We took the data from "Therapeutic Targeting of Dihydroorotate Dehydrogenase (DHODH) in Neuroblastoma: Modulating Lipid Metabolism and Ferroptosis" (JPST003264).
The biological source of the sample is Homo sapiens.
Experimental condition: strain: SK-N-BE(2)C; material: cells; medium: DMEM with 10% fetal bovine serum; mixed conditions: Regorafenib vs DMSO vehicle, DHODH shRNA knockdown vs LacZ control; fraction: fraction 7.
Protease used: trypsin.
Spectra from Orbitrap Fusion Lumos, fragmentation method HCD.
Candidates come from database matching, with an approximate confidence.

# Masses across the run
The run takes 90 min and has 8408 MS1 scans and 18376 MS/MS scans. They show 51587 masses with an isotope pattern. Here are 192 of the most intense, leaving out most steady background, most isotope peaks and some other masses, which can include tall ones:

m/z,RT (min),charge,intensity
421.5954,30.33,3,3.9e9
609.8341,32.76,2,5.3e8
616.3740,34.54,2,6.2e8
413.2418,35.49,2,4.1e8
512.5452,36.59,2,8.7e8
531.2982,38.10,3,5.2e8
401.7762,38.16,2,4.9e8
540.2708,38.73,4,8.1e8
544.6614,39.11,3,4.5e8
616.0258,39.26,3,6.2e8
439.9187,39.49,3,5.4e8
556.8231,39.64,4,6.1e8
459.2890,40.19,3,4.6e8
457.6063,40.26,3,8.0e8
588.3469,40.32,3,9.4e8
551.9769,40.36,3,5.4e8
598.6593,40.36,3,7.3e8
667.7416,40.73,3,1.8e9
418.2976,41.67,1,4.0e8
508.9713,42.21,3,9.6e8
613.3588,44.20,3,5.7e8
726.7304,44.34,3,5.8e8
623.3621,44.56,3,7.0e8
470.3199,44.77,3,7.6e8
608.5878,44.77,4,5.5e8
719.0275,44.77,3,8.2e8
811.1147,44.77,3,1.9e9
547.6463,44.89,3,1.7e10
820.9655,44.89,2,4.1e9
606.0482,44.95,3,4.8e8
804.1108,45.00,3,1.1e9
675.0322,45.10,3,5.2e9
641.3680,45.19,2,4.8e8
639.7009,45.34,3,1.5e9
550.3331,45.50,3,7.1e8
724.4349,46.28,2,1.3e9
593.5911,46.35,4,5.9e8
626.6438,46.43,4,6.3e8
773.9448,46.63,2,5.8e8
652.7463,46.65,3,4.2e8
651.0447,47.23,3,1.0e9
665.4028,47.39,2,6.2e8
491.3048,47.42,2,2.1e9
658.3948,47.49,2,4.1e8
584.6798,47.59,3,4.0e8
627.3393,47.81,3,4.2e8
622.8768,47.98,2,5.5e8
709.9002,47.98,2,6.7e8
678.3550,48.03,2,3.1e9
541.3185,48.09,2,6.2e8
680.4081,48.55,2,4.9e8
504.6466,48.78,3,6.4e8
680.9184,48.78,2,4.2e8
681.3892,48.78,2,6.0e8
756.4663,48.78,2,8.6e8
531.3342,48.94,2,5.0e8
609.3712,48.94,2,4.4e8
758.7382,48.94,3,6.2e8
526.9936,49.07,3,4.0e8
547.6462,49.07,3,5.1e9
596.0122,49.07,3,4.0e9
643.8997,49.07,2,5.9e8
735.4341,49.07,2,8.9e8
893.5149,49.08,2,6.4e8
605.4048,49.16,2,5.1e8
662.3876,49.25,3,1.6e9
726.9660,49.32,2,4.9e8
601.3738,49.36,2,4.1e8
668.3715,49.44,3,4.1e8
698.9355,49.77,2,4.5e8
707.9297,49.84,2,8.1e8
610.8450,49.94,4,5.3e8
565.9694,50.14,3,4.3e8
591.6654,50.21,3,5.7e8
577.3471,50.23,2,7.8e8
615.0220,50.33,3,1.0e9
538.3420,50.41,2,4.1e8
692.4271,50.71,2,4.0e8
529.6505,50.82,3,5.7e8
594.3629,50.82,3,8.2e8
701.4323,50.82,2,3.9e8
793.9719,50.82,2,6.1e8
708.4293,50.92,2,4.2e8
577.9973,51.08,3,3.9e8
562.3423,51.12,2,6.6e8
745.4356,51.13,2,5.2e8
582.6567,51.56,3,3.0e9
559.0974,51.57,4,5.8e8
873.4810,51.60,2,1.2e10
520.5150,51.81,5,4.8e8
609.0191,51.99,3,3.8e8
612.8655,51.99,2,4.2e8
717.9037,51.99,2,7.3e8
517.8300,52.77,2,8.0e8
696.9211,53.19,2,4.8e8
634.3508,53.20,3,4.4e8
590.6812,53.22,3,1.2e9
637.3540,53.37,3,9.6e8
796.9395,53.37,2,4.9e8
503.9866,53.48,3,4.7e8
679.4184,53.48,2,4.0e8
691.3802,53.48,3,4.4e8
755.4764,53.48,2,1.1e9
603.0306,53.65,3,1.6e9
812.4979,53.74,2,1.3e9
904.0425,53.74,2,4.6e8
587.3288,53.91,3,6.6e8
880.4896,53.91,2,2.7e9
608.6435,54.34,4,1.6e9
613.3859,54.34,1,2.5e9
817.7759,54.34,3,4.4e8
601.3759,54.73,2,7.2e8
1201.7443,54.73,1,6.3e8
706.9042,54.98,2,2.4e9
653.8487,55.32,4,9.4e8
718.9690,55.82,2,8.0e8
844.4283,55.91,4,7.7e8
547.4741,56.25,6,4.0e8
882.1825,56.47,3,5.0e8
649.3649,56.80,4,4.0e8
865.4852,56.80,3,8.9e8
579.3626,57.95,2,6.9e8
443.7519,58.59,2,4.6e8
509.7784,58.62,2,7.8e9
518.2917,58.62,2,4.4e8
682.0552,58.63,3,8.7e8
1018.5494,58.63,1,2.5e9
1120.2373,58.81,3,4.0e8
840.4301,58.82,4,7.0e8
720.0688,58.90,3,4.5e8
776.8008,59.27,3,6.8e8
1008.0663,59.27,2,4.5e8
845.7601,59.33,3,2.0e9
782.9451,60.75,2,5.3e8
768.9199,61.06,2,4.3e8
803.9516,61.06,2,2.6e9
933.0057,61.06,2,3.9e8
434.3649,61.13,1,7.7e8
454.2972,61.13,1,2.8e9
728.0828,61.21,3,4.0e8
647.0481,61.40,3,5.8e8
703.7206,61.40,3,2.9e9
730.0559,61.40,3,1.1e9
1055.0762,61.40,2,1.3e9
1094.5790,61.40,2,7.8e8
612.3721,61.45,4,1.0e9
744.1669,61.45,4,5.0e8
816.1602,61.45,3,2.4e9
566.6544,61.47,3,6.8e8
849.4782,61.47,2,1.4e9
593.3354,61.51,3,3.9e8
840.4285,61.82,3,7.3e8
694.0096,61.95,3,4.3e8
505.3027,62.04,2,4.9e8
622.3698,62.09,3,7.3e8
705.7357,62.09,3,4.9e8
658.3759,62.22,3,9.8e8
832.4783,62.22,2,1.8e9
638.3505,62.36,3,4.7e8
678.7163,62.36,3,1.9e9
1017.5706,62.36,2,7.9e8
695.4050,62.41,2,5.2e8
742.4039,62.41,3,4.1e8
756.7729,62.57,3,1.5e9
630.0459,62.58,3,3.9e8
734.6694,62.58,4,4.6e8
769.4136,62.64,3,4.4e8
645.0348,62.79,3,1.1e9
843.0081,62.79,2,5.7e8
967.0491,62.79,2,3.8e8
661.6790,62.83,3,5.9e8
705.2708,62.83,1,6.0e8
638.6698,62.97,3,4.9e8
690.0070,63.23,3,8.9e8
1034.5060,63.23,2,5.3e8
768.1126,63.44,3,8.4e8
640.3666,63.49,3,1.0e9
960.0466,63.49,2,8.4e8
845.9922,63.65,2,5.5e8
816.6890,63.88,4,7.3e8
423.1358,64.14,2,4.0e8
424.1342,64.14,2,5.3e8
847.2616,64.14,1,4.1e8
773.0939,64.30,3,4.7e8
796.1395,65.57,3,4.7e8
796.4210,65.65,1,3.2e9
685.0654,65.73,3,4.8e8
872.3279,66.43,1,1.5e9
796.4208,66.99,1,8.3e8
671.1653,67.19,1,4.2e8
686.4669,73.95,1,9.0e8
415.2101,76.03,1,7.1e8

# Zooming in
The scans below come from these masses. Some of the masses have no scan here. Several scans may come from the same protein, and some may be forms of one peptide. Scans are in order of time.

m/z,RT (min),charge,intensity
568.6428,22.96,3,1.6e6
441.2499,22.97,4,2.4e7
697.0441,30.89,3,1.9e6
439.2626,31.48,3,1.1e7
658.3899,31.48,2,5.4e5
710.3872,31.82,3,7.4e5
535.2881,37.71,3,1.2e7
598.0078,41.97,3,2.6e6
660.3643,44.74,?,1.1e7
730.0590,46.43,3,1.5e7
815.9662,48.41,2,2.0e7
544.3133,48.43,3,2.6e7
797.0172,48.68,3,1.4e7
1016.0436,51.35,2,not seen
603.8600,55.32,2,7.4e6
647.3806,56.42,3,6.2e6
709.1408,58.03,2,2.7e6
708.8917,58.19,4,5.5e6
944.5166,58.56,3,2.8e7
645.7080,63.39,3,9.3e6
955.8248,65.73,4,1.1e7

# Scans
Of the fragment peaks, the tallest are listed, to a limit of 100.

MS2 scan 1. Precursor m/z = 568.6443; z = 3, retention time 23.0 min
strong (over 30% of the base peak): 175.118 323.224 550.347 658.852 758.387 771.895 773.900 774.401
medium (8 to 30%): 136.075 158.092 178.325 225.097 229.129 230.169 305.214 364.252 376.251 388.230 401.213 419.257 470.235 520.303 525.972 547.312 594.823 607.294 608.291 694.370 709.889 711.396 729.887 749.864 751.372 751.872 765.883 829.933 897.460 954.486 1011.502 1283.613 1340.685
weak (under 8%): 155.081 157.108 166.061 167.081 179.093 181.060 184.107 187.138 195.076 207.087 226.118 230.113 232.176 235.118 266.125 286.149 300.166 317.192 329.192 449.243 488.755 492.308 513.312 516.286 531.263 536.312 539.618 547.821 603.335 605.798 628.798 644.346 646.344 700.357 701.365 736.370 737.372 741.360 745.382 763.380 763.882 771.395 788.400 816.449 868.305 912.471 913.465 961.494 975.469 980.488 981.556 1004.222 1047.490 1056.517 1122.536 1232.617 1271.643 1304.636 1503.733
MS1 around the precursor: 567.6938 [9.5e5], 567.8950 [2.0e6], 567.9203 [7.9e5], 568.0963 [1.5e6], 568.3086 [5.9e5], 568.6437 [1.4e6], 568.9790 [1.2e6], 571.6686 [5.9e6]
Sequences that fit: no confident match

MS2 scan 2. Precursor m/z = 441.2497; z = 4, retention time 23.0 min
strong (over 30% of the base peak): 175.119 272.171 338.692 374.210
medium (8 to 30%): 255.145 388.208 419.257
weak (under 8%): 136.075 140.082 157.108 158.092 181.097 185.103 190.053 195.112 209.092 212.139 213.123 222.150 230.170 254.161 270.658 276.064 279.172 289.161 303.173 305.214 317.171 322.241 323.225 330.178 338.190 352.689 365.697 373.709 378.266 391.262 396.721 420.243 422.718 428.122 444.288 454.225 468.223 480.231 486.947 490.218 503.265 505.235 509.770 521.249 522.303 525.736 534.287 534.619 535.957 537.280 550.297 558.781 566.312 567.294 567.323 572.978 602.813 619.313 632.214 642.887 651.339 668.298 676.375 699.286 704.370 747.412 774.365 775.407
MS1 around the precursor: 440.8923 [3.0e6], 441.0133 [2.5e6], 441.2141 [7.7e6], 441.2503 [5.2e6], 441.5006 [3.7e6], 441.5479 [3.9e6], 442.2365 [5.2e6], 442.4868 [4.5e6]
Sequences that fit: none found

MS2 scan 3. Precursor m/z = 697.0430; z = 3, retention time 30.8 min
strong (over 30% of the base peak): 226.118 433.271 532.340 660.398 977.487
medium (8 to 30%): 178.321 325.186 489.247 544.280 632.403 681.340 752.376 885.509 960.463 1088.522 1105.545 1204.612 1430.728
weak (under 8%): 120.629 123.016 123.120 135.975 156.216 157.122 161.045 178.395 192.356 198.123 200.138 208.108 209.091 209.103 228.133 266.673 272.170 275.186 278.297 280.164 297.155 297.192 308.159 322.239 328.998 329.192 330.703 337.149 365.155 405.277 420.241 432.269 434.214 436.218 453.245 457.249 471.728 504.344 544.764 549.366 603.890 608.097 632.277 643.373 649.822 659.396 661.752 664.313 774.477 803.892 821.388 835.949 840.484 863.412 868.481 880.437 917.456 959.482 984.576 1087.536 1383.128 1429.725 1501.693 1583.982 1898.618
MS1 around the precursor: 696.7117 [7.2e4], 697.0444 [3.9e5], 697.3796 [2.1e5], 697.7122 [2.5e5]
Sequences that fit:
  [TMTpro]-QVQPQVQPQAHSQGPR [confident]
Protein: Cip1-interacting zinc finger protein (CIZ1, Q9ULV3)
Fragment assignments:
* 660.398 = b3+
* 977.487 = y9+
* 433.271 = b1+
* 226.118 = internal-QP
* 532.340 = b2+
* 1105.545 = y10+
* 885.509 = b5+
* 752.376 = y7+
* 1204.612 = y11+
* 325.186 = internal-VQP
* 681.340 = y6+
* 1430.728 = y13+ isotope
* 544.280 = y5+
* 1088.522 = y10-NH3+
* 489.247 = y9++
* 632.403 = a3+
* 960.463 = y9-NH3+
* 1429.725 = y13+
* 198.123 = internal-QP-CO
* 504.344 = a2+
* 984.576 = b6+
* 228.133 = internal-VQ
* 880.437 = y8+
* 405.277 = a1+
* 544.764 = y10-NH3++
* 453.245 = internal-VQPQ
* 329.192 = y3+
* 297.155 = internal-PQA
* 863.412 = y8-NH3+
* 457.249 = y4+
* 1087.536 = y10-H2O+
* 959.482 = y9-H2O+
* 272.170 = y2+
* 868.481 = b5-NH3+
* 434.214 = internal-PQAH
* 643.373 = b3-NH3+
* 200.138 = internal-VQ-CO
* 664.313 = y6-NH3+
* 209.103 = internal-AH

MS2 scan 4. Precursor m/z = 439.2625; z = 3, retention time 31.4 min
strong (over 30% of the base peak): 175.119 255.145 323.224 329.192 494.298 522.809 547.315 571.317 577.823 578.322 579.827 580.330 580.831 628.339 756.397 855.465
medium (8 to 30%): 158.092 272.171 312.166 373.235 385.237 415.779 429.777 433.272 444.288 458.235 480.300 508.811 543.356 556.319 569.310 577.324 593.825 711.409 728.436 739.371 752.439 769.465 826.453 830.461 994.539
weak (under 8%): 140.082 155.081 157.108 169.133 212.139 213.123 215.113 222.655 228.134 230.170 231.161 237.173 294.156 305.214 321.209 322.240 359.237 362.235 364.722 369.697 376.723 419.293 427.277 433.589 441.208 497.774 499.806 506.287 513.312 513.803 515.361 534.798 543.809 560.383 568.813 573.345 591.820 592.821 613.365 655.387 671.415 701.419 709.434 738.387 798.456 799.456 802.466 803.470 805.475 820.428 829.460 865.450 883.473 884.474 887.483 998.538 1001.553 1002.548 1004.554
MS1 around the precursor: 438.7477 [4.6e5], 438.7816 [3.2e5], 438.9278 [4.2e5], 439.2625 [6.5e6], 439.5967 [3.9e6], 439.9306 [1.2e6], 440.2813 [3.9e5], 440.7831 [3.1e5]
Sequences that fit:
  [TMTpro]-RVQGLEGPR [confident]
Protein: Nestin (NES, P48681)
Fragment assignments:
* 329.192 = y3+
* 175.119 = y1+
* 855.465 = y8+
* 628.339 = y6+
* 522.809 = b7++
* 494.298 = b6++
* 756.397 = y7+
* 255.145 = y2-NH3+
* 571.317 = y5+
* 458.235 = y4+
* 312.166 = y3-NH3+
* 739.371 = y7-NH3+
* 543.356 = b2-NH3+
* 728.436 = b4-NH3+
* 158.092 = y1-NH3+
* 429.777 = b5++
* 272.171 = y2+
* 373.235 = b4++
* 231.161 = b1++
* 560.383 = b2+
* 305.214 = whole tag
* 441.208 = y4-NH3+
* 513.803 = b7-H2O++
* 738.387 = y7-H2O+
* 364.722 = b4-NH3++
* 671.415 = b3-NH3+
* 157.108 = y1-H2O+
* 433.589 = parent-NH3+++
* 369.697 = y7-H2O++
* 155.081 = internal-GP
* 228.134 = internal-VQ

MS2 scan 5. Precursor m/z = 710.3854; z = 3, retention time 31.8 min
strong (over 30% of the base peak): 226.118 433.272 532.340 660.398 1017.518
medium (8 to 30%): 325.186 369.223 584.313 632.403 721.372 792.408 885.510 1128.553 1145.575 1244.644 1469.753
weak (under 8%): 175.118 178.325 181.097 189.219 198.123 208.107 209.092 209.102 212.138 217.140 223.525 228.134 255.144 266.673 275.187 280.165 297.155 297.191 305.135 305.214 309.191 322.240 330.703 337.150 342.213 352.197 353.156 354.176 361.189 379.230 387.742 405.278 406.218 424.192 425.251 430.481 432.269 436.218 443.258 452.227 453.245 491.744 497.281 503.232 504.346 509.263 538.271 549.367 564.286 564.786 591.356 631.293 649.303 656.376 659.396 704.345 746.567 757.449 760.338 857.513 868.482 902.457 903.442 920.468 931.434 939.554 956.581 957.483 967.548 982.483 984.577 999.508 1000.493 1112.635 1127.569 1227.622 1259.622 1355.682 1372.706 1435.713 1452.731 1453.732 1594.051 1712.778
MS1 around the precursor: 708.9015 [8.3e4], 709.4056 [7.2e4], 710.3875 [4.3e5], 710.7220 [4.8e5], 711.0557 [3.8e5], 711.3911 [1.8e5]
Sequences that fit:
  [TMTpro]-QVQPQVQPQAHSQPPR [confident]
Protein: Cip1-interacting zinc finger protein (CIZ1, Q9ULV3)
Fragment assignments:
* 660.398 = b3+
* 1017.518 = y9+
* 433.272 = b1+
* 532.340 = b2+
* 226.118 = internal-QP
* 369.223 = y3+
* 885.510 = b5+
* 1145.575 = y10+
* 792.408 = y7+
* 584.313 = y5+
* 721.372 = y6+
* 1128.553 = y10-NH3+
* 1244.644 = y11+
* 1469.753 = y13+
* 325.186 = internal-VQP
* 632.403 = a3+
* 649.303 = internal-PQAHSQ
* 509.263 = y9++
* 352.197 = y3-NH3+
* 984.577 = b6+
* 920.468 = y8+
* 198.123 = internal-QP-CO
* 504.346 = a2+
* 297.155 = internal-PQA
* 228.134 = internal-VQ
* 453.245 = internal-VQPQ
* 1000.493 = y9-NH3+
* 175.118 = y1+
* 1112.635 = b7+
* 497.281 = y4+
* 857.513 = a5+
* 405.278 = a1+
* 1227.622 = y11-NH3+
* 868.482 = b5-NH3+
* 903.442 = y8-NH3+
* 564.286 = y10-H2O++
* 999.508 = y9-H2O+
* 967.548 = b6-NH3+
* 956.581 = a6+
* 305.214 = whole tag
* 209.102 = internal-AH
* 361.189 = y6++
* 1127.569 = y10-H2O+
* 1452.731 = y13-NH3+
* 1355.682 = y12-NH3+
* 452.227 = y8-NH3++
* 757.449 = b4+
* 255.144 = y2-NH3+
* 1372.706 = y12+
* 424.192 = internal-QAHS
* 354.176 = internal-QPQ
* 704.345 = y6-NH3+
* 902.457 = y8-H2O+
* 353.156 = internal-HSQ

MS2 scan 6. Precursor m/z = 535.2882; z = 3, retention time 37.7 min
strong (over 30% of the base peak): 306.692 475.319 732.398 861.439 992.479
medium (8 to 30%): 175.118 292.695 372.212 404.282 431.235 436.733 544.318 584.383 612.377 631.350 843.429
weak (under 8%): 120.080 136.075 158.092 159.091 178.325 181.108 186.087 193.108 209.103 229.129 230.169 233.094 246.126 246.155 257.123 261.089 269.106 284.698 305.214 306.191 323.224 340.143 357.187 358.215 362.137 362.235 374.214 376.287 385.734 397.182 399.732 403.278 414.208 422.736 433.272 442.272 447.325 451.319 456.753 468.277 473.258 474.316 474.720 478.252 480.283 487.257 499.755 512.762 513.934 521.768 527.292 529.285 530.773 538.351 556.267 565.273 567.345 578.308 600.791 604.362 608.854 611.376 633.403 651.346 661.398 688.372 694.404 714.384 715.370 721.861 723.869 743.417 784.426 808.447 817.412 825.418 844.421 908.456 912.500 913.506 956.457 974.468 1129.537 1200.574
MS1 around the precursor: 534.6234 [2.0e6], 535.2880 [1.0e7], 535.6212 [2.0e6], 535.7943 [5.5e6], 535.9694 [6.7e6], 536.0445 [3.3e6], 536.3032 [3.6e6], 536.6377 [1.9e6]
Sequences that fit:
  [TMTpro]-VAHMETSLGQAR [confident]
Protein: Nestin (NES, P48681)
Fragment assignments:
* 475.319 = b2+
* 306.692 = b3++
* 861.439 = y8+
* 732.398 = y7+
* 992.479 = y9+
* 631.350 = y6+
* 612.377 = b3+
* 404.282 = b1+
* 431.235 = y4+
* 436.733 = b5++
* 843.429 = y8-H2O+
* 544.318 = y5+
* 372.212 = b4++
* 175.118 = y1+
* 584.383 = a3+
* 1200.574 = y11+
* 1129.537 = y10+
* 565.273 = y10++
* 478.252 = b6-H2O++
* 521.768 = b7-H2O++
* 974.468 = y9-H2O+
* 261.089 = internal-ME
* 529.285 = parent-H2O+++
* 487.257 = b6++
* 447.325 = a2+
* 376.287 = a1+
* 305.214 = whole tag
* 414.208 = y4-NH3+
* 209.103 = internal-AH
* 158.092 = y1-NH3+
* 229.129 = y2-NH3+
* 714.384 = y7-H2O+
* 233.094 = internal-ME-CO
* 246.155 = y2+
* 530.773 = b7++
* 269.106 = internal-HM
* 715.370 = b11++
* 600.791 = y11++
* 844.421 = y8-NH3+
* 186.087 = internal-GQ
* 743.417 = b4+
* 340.143 = internal-AHM
* 374.214 = y3+
* 357.187 = y3-NH3+
* 181.108 = internal-AH-CO
* 578.308 = b8-H2O++
* 556.267 = y10-H2O++
* 527.292 = y5-NH3+
* 257.123 = internal-GQA
* 362.137 = internal-MET
Likely also present: [TMTpro]-GIWHNNEK[TMTpro] (3+, m/z 535.97): y1+ 451.319, b3+ 661.398, y3+ 694.404, y4+ 808.447, b5+ 912.500

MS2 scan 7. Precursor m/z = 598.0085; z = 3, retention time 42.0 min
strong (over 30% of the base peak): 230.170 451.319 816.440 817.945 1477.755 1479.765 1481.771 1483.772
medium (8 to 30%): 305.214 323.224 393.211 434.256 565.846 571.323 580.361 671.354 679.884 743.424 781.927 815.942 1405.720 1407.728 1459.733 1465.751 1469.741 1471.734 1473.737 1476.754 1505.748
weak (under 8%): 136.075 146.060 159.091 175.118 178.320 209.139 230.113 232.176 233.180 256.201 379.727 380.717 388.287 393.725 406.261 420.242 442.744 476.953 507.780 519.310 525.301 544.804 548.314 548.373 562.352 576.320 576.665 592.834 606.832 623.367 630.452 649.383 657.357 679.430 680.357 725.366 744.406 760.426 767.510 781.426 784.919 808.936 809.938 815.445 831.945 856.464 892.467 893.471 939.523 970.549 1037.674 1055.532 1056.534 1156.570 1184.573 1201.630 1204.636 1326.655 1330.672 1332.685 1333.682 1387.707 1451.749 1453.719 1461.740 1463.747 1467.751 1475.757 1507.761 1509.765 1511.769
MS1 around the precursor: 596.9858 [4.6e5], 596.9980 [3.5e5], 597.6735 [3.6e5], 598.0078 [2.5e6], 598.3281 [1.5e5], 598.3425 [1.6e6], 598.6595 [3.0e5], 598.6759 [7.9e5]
Sequences that fit: unknown

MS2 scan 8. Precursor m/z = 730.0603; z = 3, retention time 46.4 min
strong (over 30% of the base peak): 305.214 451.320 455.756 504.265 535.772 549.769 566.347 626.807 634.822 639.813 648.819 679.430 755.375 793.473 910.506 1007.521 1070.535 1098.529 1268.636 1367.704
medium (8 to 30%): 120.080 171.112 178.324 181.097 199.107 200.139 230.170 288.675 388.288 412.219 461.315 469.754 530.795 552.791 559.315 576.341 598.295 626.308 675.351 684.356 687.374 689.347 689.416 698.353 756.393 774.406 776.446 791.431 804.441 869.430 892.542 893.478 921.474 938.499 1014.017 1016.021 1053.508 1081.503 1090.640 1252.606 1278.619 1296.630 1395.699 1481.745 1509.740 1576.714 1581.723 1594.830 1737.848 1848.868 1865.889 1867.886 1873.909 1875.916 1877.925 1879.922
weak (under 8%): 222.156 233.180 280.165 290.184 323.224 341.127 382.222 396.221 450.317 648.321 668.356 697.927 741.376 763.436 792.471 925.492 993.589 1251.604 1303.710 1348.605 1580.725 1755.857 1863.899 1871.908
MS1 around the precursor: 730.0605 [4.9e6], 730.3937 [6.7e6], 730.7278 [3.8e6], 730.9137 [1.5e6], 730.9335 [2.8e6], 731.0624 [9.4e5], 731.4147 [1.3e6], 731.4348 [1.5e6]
Sequences that fit:
  [TMTpro]-RN[Deamidated]QSFC[Carbamidomethyl]PTVNLDK[TMTpro] [confident]
Protein: Large ribosomal subunit protein uL15 (RPL27A, P46776)
Fragment assignments:
* 451.320 = y1+
* 566.347 = y2+
* 648.819 = b8++
* 549.769 = b6++
* 639.813 = b8-H2O++
* 793.473 = y4+
* 1070.535 = a6+
* 1367.704 = a9+
* 755.375 = b10++
* 1268.636 = a8+
* 910.506 = a5+
* 679.430 = y3+
* 1098.529 = b6+
* 305.214 = whole tag
* 1081.503 = b6-NH3+
* 576.341 = b2+
* 774.406 = b4-NH3+
* 921.474 = b5-NH3+
* 598.295 = b7++
* 938.499 = b5+
* 892.542 = y5+
* 1737.848 = b12+
* 1090.640 = y7+
* 698.353 = b9++
* 1509.740 = b10+
* 1594.830 = y11-H2O+
* 469.754 = b5++
* 1296.630 = b8+
* 120.080 = Imm-F
* 171.112 = internal-PT-CO
* 1278.619 = b8-H2O+
* 181.097 = internal-PT-H2O
* 689.347 = b9-H2O++
* 1395.699 = b9+
* 288.675 = b2++
* 199.107 = internal-PT
* 776.446 = y4-NH3+
* 559.315 = b2-NH3+
* 412.219 = internal-PTVN
* 687.374 = b3-NH3+
* 869.430 = b12++
* 1481.745 = a10+
* 461.315 = b1+
* 791.431 = b4+
* 396.221 = b4++
* 763.436 = a4+
* 280.165 = b2-NH3++
* 993.589 = y6+

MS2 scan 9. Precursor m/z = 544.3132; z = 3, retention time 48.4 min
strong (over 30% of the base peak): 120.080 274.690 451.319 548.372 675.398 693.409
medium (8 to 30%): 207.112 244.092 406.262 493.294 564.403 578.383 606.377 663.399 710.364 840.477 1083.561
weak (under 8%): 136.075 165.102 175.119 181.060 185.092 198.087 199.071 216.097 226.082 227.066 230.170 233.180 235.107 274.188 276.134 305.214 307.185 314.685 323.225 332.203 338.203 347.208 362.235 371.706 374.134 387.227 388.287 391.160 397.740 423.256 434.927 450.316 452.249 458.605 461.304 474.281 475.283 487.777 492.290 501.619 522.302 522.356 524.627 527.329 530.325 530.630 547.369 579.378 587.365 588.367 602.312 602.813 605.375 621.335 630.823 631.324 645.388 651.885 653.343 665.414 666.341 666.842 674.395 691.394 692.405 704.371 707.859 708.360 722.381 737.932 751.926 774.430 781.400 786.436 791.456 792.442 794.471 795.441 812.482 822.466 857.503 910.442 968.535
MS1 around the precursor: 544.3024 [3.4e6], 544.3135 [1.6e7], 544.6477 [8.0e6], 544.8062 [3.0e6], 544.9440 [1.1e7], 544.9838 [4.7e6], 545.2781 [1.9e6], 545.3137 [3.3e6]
Sequences that fit:
  [TMTpro]-TSLSFQDPK[TMTpro] [confident]
Protein: Nestin (NES, P48681)
Fragment assignments:
* 548.372 = y2+
* 693.409 = b4+
* 451.319 = y1+
* 675.398 = b4-H2O+
* 120.080 = Imm-F
* 274.690 = y2++
* 606.377 = b3+
* 493.294 = b2+
* 663.399 = y3+
* 244.092 = internal-QD
* 578.383 = a3+
* 207.112 = internal-SF-CO
* 840.477 = b5+
* 406.262 = b1+
* 1083.561 = b7+
* 822.466 = b5-H2O+
* 276.134 = internal-FQ
* 305.214 = whole tag
* 812.482 = a5+
* 588.367 = b3-H2O+
* 665.414 = a4+
* 475.283 = b2-H2O+
* 774.430 = y4-NH3+
* 391.160 = internal-FQD
* 235.107 = internal-SF
* 968.535 = b6+
* 387.227 = y4-H2O++
* 645.388 = y3-H2O+
* 216.097 = internal-QD-CO
* 791.456 = y4+
* 332.203 = y3++

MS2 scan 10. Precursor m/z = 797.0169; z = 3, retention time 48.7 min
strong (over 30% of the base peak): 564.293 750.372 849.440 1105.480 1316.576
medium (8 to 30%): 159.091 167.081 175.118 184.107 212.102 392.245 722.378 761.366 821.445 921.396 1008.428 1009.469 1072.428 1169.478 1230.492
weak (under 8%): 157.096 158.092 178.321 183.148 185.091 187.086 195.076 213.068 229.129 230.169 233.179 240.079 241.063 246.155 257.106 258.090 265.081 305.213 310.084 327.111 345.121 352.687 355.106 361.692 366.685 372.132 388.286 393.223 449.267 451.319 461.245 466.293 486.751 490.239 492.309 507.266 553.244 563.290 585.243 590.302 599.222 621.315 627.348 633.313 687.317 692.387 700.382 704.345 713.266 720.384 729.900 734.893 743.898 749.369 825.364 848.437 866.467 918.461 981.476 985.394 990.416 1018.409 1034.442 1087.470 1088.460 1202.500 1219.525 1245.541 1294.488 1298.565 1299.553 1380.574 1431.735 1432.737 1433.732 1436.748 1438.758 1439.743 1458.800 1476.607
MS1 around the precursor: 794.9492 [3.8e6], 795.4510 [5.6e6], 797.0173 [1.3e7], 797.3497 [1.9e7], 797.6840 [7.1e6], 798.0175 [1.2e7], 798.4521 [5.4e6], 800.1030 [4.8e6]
Sequences that fit:
  [TMTpro]-SGDWVC[Carbamidomethyl]PNPSC[Carbamidomethyl]GNM[Oxidation]NFAR [confident]
Protein: TATA-binding protein-associated factor 2N (TAF15, Q92804)
Fragment assignments:
* 564.293 = b3+
* 750.372 = b4+
* 1105.480 = y10-CH4SO+
* 849.440 = b5+
* 1316.576 = y12-CH4SO+
* 722.378 = a4+
* 921.396 = y8-CH4SO+
* 1008.428 = y9-CH4SO+
* 212.102 = internal-PN
* 761.366 = y7-CH4SO+
* 1169.478 = y10+
* 821.445 = a5+
* 159.091 = Imm-W
* 167.081 = internal-PS-H2O
* 175.118 = y1+
* 1009.469 = b6+
* 184.107 = internal-PN-CO
* 392.245 = b1+
* 1072.428 = y9+
* 985.394 = y8+
* 1219.525 = y11-CH4SO+
* 507.266 = y4+
* 825.364 = y7+
* 981.476 = a6+
* 246.155 = y2+
* 372.132 = internal-C[Carbamidomethyl]PN
* 305.213 = whole tag
* 585.243 = y10++
* 590.302 = y5-CH4SO+
* 327.111 = internal-PSC[Carbamidomethyl]-H2O
* 1380.574 = y12+
* 449.267 = b2+
* 704.345 = y6-CH4SO+
* 393.223 = y3+
* 1476.607 = y13-CH4SO+
* 258.090 = internal-C[Carbamidomethyl]P
* 157.096 = internal-PS-CO
* 490.239 = y4-NH3+
* 185.091 = internal-PS
* 553.244 = y10-CH4SO++
* 158.092 = y1-NH3+
* 229.129 = y2-NH3+
* 345.121 = internal-PSC[Carbamidomethyl]

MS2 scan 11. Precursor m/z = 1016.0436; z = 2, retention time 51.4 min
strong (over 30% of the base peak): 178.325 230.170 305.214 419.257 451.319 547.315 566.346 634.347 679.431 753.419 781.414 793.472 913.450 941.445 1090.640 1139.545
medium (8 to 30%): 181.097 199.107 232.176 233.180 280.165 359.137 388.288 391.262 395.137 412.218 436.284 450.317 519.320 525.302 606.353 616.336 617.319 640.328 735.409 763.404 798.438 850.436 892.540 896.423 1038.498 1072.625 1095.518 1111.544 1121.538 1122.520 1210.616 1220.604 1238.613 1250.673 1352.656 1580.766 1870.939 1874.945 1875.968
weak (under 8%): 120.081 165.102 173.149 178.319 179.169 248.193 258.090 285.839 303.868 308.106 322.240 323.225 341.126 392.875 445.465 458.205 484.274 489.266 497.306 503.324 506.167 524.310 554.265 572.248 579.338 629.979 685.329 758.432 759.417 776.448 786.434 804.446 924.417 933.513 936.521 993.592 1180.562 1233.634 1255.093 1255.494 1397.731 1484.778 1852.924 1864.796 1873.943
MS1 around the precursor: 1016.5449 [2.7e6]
Compared with scan 8, the neutral mass is about 157.09 Da lighter. Recurring here: that scan's y1+, y2+, y3+, y4+, y5+, y6+ and y7+. Shifted by that mass: that scan's b2+ to 419.257 (b1+ here), b4+ to 634.347 (b3+ here), b5+ to 781.414 (b4+ here), b6+ to 941.445 (b5+ here), b8+ to 1139.545 (b7+ here).
Sequences that fit:
  [TMTpro]-NQSFC[Carbamidomethyl]PTVNLDK[TMTpro] [confident]
Protein: Large ribosomal subunit protein uL15 (RPL27A, P46776)
Fragment assignments:
* 941.445 = b5+
* 451.319 = y1+
* 634.347 = b3+
* 781.414 = b4+
* 419.257 = b1+
* 913.450 = a5+
* 1090.640 = y7+
* 547.315 = b2+
* 793.472 = y4+
* 305.214 = whole tag
* 566.346 = y2+
* 753.419 = a4+
* 679.431 = y3+
* 1139.545 = b7+
* 606.353 = a3+
* 616.336 = b3-H2O+
* 763.404 = b4-H2O+
* 519.320 = a2+
* 892.540 = y5+
* 1250.673 = y8+
* 1352.656 = b9+
* 1238.613 = b8+
* 412.218 = internal-PTVN
* 391.262 = a1+
* 1121.538 = b7-H2O+
* 1111.544 = a7+
* 1220.604 = b8-H2O+
* 1580.766 = b11+
* 1122.520 = b7-NH3+
* 1210.616 = a8+
* 359.137 = internal-C[Carbamidomethyl]PT
* 640.328 = internal-PTVNLD
* 181.097 = internal-PT-H2O
* 617.319 = b3-NH3+
* 199.107 = internal-PT
* 1072.625 = y7-H2O+
* 1038.498 = b6+
* 525.302 = internal-PTVNL
* 395.137 = internal-SFC[Carbamidomethyl]
* 458.205 = internal-C[Carbamidomethyl]PTV
* 993.592 = y6+
* 924.417 = b5-NH3+
* 1233.634 = y8-NH3+
* 776.448 = y4-NH3+
* 258.090 = internal-C[Carbamidomethyl]P
* 341.126 = internal-C[Carbamidomethyl]PT-H2O
* 1484.778 = y10+
* 1397.731 = y9+
* 120.081 = Imm-F
* 308.106 = internal-FC[Carbamidomethyl]

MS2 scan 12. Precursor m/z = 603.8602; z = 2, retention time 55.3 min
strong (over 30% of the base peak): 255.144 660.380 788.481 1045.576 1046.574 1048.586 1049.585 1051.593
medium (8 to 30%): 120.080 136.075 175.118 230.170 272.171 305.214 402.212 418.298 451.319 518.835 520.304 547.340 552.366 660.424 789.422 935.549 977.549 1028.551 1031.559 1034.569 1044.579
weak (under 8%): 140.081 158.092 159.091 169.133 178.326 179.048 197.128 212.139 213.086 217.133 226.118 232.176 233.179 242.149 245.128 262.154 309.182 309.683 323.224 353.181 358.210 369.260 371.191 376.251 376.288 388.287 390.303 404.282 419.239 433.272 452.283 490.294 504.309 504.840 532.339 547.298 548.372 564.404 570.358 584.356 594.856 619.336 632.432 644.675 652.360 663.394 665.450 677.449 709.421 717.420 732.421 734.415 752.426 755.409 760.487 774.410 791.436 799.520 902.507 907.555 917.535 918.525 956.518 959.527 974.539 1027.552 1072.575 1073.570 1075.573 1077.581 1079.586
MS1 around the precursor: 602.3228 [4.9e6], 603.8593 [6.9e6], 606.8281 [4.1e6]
Sequences that fit:
  [TMTpro]-LELQFPR [confident]
Protein: Nestin (NES, P48681)
Fragment assignments:
* 788.481 = b4+
* 660.380 = y5+
* 255.144 = y2-NH3+
* 547.340 = b2+
* 120.080 = Imm-F
* 660.424 = b3+
* 272.171 = y2+
* 935.549 = b5+
* 418.298 = b1+
* 175.118 = y1+
* 305.214 = whole tag
* 789.422 = y6+
* 402.212 = y3-NH3+
* 419.239 = y3+
* 907.555 = a5+
* 390.303 = a1+
* 760.487 = a4+
* 158.092 = y1-NH3+
* 353.181 = internal-ELQ-H2O
* 371.191 = internal-ELQ
* 547.298 = y4+
* 917.535 = b5-H2O+
* 918.525 = b5-NH3+
* 632.432 = a3+
* 594.856 = parent-H2O++

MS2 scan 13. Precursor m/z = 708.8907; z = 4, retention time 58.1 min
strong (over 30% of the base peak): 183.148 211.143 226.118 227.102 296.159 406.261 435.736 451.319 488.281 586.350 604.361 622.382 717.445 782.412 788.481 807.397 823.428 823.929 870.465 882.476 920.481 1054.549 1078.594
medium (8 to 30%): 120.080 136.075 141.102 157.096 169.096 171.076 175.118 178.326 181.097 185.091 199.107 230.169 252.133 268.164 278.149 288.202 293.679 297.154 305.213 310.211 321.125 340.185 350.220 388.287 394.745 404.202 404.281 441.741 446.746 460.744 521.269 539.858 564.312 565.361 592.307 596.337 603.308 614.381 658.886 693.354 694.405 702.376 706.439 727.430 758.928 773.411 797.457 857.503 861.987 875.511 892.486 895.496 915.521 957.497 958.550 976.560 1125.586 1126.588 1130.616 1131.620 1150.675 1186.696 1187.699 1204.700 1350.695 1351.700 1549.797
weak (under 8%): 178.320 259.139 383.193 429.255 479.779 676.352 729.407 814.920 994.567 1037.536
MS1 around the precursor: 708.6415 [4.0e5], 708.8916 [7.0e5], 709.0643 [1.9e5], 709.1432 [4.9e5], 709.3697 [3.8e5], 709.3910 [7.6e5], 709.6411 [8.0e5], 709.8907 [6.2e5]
Sequences that fit:
  [TMTpro]-TPTLASTPIPPTPQAPSPAVDAEIR picked at isotope +1 [confident]
Protein: Nestin (NES, P48681)
Fragment assignments:
* 1054.549 = y10+
* 823.929 = y16++ isotope
* 604.361 = b3+
* 870.465 = y8+
* 823.428 = y16++
* 586.350 = b3-H2O+
* 296.159 = internal-PPT
* 406.261 = b1+
* 488.281 = y4+
* 717.445 = b4+
* 788.481 = b5+
* 435.736 = y8++
* 288.202 = y2+
* 1351.700 = y13+ isotope
* 702.376 = y6+
* 592.307 = internal-PPTPQA
* 857.503 = b6-H2O+
* 603.308 = y5+
* 1126.588 = y11+ isotope
* 175.118 = y1+
* 976.560 = b7+
* 1350.695 = y13+
* 957.497 = y9+
* 1125.586 = y11+
* 297.154 = internal-PQA
* 773.411 = y7+
* 521.269 = internal-PPTPQ
* 958.550 = b7-H2O+
* 1187.699 = b9+ isotope
* 305.213 = whole tag
* 1186.696 = b9+
* 268.164 = internal-PAV
* 875.511 = b6+
* 278.149 = internal-PPT-H2O
* 383.193 = internal-PAVD
* 814.920 = y16-NH3++

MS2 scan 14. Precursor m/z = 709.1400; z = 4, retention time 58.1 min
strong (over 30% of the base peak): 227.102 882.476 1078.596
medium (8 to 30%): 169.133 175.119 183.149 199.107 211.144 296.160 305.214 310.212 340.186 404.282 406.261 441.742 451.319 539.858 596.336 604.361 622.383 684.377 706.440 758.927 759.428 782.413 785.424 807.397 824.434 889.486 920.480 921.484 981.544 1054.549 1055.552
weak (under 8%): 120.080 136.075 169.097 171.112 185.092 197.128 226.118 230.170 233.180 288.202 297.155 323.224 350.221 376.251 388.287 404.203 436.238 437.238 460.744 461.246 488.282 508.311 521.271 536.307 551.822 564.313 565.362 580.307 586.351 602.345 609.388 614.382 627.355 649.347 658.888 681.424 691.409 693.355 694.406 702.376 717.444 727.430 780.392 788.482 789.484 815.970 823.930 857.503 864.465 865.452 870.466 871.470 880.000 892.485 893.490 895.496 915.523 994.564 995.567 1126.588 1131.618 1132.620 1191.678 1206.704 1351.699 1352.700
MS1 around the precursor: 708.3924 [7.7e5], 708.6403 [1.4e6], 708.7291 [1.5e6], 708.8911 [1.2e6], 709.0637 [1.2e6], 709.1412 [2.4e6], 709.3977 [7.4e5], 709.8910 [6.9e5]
Sequences that fit:
  [TMTpro]-TPTLASTPIPPTPQAPSPAVDAEIR picked at isotope +2 [leaning]
  [TMTpro]-TPTLASTPIPPTPQ[Deamidated]APSPAVDAEIR picked at isotope +1 [doubtful]
A deamidated peptide is hard to tell from a heavier isotope of the unmodified one.
Protein: Nestin (NES, P48681)
Fragment assignments (top candidate):
* 1055.552 = y10+ isotope
* 604.361 = b3+
* 175.119 = y1+
* 305.214 = whole tag
* 406.261 = b1+
* 1054.549 = y10+
* 871.470 = y8+ isotope
* 586.351 = b3-H2O+
* 717.444 = b4+
* 288.202 = y2+
* 488.282 = y4+
* 789.484 = b5+ isotope
* 788.482 = b5+
* 870.466 = y8+
* 857.503 = b6-H2O+
* 702.376 = y6+

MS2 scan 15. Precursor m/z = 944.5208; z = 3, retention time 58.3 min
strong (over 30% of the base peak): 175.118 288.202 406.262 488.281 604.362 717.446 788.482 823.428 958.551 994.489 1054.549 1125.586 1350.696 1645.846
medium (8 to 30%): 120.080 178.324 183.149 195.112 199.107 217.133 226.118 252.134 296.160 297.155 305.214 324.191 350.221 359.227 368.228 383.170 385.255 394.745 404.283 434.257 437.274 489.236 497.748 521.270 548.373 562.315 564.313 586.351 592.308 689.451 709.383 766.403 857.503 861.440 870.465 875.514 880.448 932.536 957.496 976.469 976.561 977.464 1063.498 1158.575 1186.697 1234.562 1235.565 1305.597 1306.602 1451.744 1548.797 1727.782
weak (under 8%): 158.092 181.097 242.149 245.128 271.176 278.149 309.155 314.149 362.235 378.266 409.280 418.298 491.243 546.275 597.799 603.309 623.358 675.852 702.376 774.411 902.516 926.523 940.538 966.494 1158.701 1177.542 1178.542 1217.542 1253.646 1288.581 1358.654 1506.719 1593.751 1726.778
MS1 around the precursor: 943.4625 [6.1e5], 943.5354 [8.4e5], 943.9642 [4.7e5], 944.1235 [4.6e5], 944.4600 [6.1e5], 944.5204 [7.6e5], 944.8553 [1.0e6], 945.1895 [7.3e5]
Sequences that fit:
  [TMTpro]-TPTLASTPIPPTPQAPSPAVDAEIR [confident]
Protein: Nestin (NES, P48681)
Fragment assignments:
* 1054.549 = y10+
* 1350.696 = y13+
* 823.428 = y16++
* 406.262 = b1+
* 488.281 = y4+
* 175.118 = y1+
* 1645.846 = y16+
* 604.362 = b3+
* 958.551 = b7-H2O+
* 788.482 = b5+
* 717.446 = b4+
* 1125.586 = y11+
* 288.202 = y2+
* 296.160 = internal-PPT
* 976.561 = b7+
* 226.118 = internal-PQ
* 875.514 = b6+
* 870.465 = y8+
* 1548.797 = y15+
* 297.155 = internal-PQA
* 586.351 = b3-H2O+
* 857.503 = b6-H2O+
* 1186.697 = b9+
* 592.308 = internal-PPTPQA
* 1451.744 = y14+
* 521.270 = internal-PPTPQ
* 305.214 = whole tag
* 689.451 = a4+
* 195.112 = internal-PP
* 199.107 = internal-PT
* 957.496 = y9+
* 271.176 = y2-NH3+
* 158.092 = y1-NH3+
* 675.852 = y13++
* 1158.701 = a9+
* 603.309 = y5+
* 1253.646 = y12+
* 702.376 = y6+
* 278.149 = internal-PPT-H2O
* 378.266 = a1+
* 181.097 = internal-PT-H2O
Likely also present: [TMTpro]-EQFGNNPFSSLAGNSDSSSSQPLR (3+, m/z 944.12): y3+ 385.255, b2+ 562.315, b3+ 709.383, b4+ 766.403, y7+ 774.411, y8+ 861.440, b5+ 880.448, y9+ 976.469, b6+ 994.489, y10+ 1063.498, y11+ 1177.542, y12+ 1234.562, y13+ 1305.597

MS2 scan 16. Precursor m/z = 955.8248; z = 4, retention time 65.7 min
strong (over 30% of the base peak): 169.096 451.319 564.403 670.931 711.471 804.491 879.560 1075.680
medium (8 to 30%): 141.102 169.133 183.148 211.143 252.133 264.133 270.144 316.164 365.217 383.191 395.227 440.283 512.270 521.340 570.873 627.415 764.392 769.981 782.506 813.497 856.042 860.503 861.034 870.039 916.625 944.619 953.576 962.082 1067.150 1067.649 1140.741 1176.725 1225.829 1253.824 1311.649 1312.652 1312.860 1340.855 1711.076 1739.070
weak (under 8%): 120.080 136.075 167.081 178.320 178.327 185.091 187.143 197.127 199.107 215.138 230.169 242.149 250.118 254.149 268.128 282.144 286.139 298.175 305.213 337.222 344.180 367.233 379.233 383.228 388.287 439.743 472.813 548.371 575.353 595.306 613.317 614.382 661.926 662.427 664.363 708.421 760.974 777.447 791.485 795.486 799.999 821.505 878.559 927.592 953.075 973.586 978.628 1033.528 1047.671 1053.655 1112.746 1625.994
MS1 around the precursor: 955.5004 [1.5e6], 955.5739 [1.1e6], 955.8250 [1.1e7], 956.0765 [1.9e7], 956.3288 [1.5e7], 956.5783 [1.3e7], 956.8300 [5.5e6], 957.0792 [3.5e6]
Sequences that fit:
  [TMTpro]-RLGSLLPVLSPTSLPSPLPATLETPVPAFLK[TMTpro] [confident]
Protein: Nestin (NES, P48681)
Fragment assignments:
* 879.560 = y5+
* 451.319 = y1+
* 670.931 = b10++
* 804.491 = b13-H2O++
* 564.403 = y2+
* 711.471 = y3+
* 169.096 = internal-PA
* 1075.680 = y7+
* 861.034 = b14-H2O++
* 252.133 = internal-PAT-H2O
* 627.415 = b9++
* 1340.855 = b10+
* 813.497 = b13++
* 870.039 = b14++
* 1739.070 = b14+
* 1711.076 = a14+
* 944.619 = b6+
* 570.873 = b8++
* 270.144 = internal-PAT
* 1067.649 = b18++ isotope
* 769.981 = b12++
* 141.102 = internal-PA-CO
* 316.164 = internal-PAF
* 1253.824 = b9+
* 440.283 = y5++
* 1140.741 = b8+
* 962.082 = b16++
* 395.227 = internal-LPSP
* 169.133 = internal-PV-CO
* 782.506 = y4+
* 183.148 = internal-LP-CO
* 521.340 = b7++
* 953.576 = b16-NH3++
* 916.625 = a6+
* 264.133 = internal-PSP-H2O
* 365.217 = internal-PVPA
* 1312.860 = a10+
* 211.143 = internal-LP
* 512.270 = internal-PATLE
* 1067.150 = b18++
* 1225.829 = a9+
* 1176.725 = y8+
* 185.091 = internal-SP
* 197.127 = internal-PV
* 268.128 = internal-SPT-H2O
* 953.075 = b16-H2O++
* 662.427 = b10-H2O++ isotope
* 298.175 = internal-LSP
* 613.317 = internal-PATLET
* 167.081 = internal-SP-H2O
* 1112.746 = a8+
* 760.974 = b12-H2O++
* 661.926 = b10-H2O++
* 199.107 = internal-PT
* 383.228 = internal-LPAT
* 282.144 = internal-PSP
* 927.592 = b6-NH3+
* 305.213 = whole tag
* 215.138 = internal-TL
* 472.813 = b6++
* 120.080 = Imm-F
* 344.180 = internal-TLE
* 379.233 = internal-PLPA
* 978.628 = y6+
* 286.139 = internal-SPT
* 1625.994 = b13+
* 187.143 = internal-TL-CO

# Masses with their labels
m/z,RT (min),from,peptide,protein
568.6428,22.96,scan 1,not assigned,-
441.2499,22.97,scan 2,not assigned,-
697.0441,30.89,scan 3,[TMTpro]-QVQPQVQPQAHSQGPR,CIZ1
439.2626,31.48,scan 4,[TMTpro]-RVQGLEGPR,NES
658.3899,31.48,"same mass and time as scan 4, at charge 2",[TMTpro]-RVQGLEGPR,NES
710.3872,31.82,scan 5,[TMTpro]-QVQPQVQPQAHSQPPR,CIZ1
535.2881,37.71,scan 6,[TMTpro]-VAHMETSLGQAR,NES
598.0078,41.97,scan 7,not assigned,-
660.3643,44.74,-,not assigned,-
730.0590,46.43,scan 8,[TMTpro]-RN[Deamidated]QSFC[Carbamidomethyl]PTVNLDK[TMTpro],RPL27A
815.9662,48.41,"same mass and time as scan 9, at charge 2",[TMTpro]-TSLSFQDPK[TMTpro],NES
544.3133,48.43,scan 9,[TMTpro]-TSLSFQDPK[TMTpro],NES
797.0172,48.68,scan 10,[TMTpro]-SGDWVC[Carbamidomethyl]PNPSC[Carbamidomethyl]GNM[Oxidation]NFAR,TAF15
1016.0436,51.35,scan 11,[TMTpro]-NQSFC[Carbamidomethyl]PTVNLDK[TMTpro],RPL27A
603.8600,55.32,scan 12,[TMTpro]-LELQFPR,NES
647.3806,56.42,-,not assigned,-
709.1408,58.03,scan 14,[TMTpro]-TPTLASTPIPPTPQAPSPAVDAEIR picked at isotope +2 (uncertain),NES
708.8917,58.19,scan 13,[TMTpro]-TPTLASTPIPPTPQAPSPAVDAEIR picked at isotope +1,NES
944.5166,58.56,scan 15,[TMTpro]-TPTLASTPIPPTPQAPSPAVDAEIR,NES
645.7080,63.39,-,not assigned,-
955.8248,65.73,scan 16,[TMTpro]-RLGSLLPVLSPTSLPSPLPATLETPVPAFLK[TMTpro],NES

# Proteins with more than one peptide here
- Scans 3 and 5: 2 peptides of Cip1-interacting zinc finger protein (CIZ1, Q9ULV3). These scans cover residues 374-389 and 402-417 of its 898 residues.
- Scans 4, 6, 9, 12, 13, 14, 15 and 16: 6 peptides of Nestin (NES, P48681). These scans cover residues 197-208, 322-337, 343-373, 382-406 and 1133-1141 of its 1621 residues.
- Scans 8 and 11: 2 peptides of Large ribosomal subunit protein uL15 (RPL27A, P46776). These scans cover residues 65-77 of its 148 residues.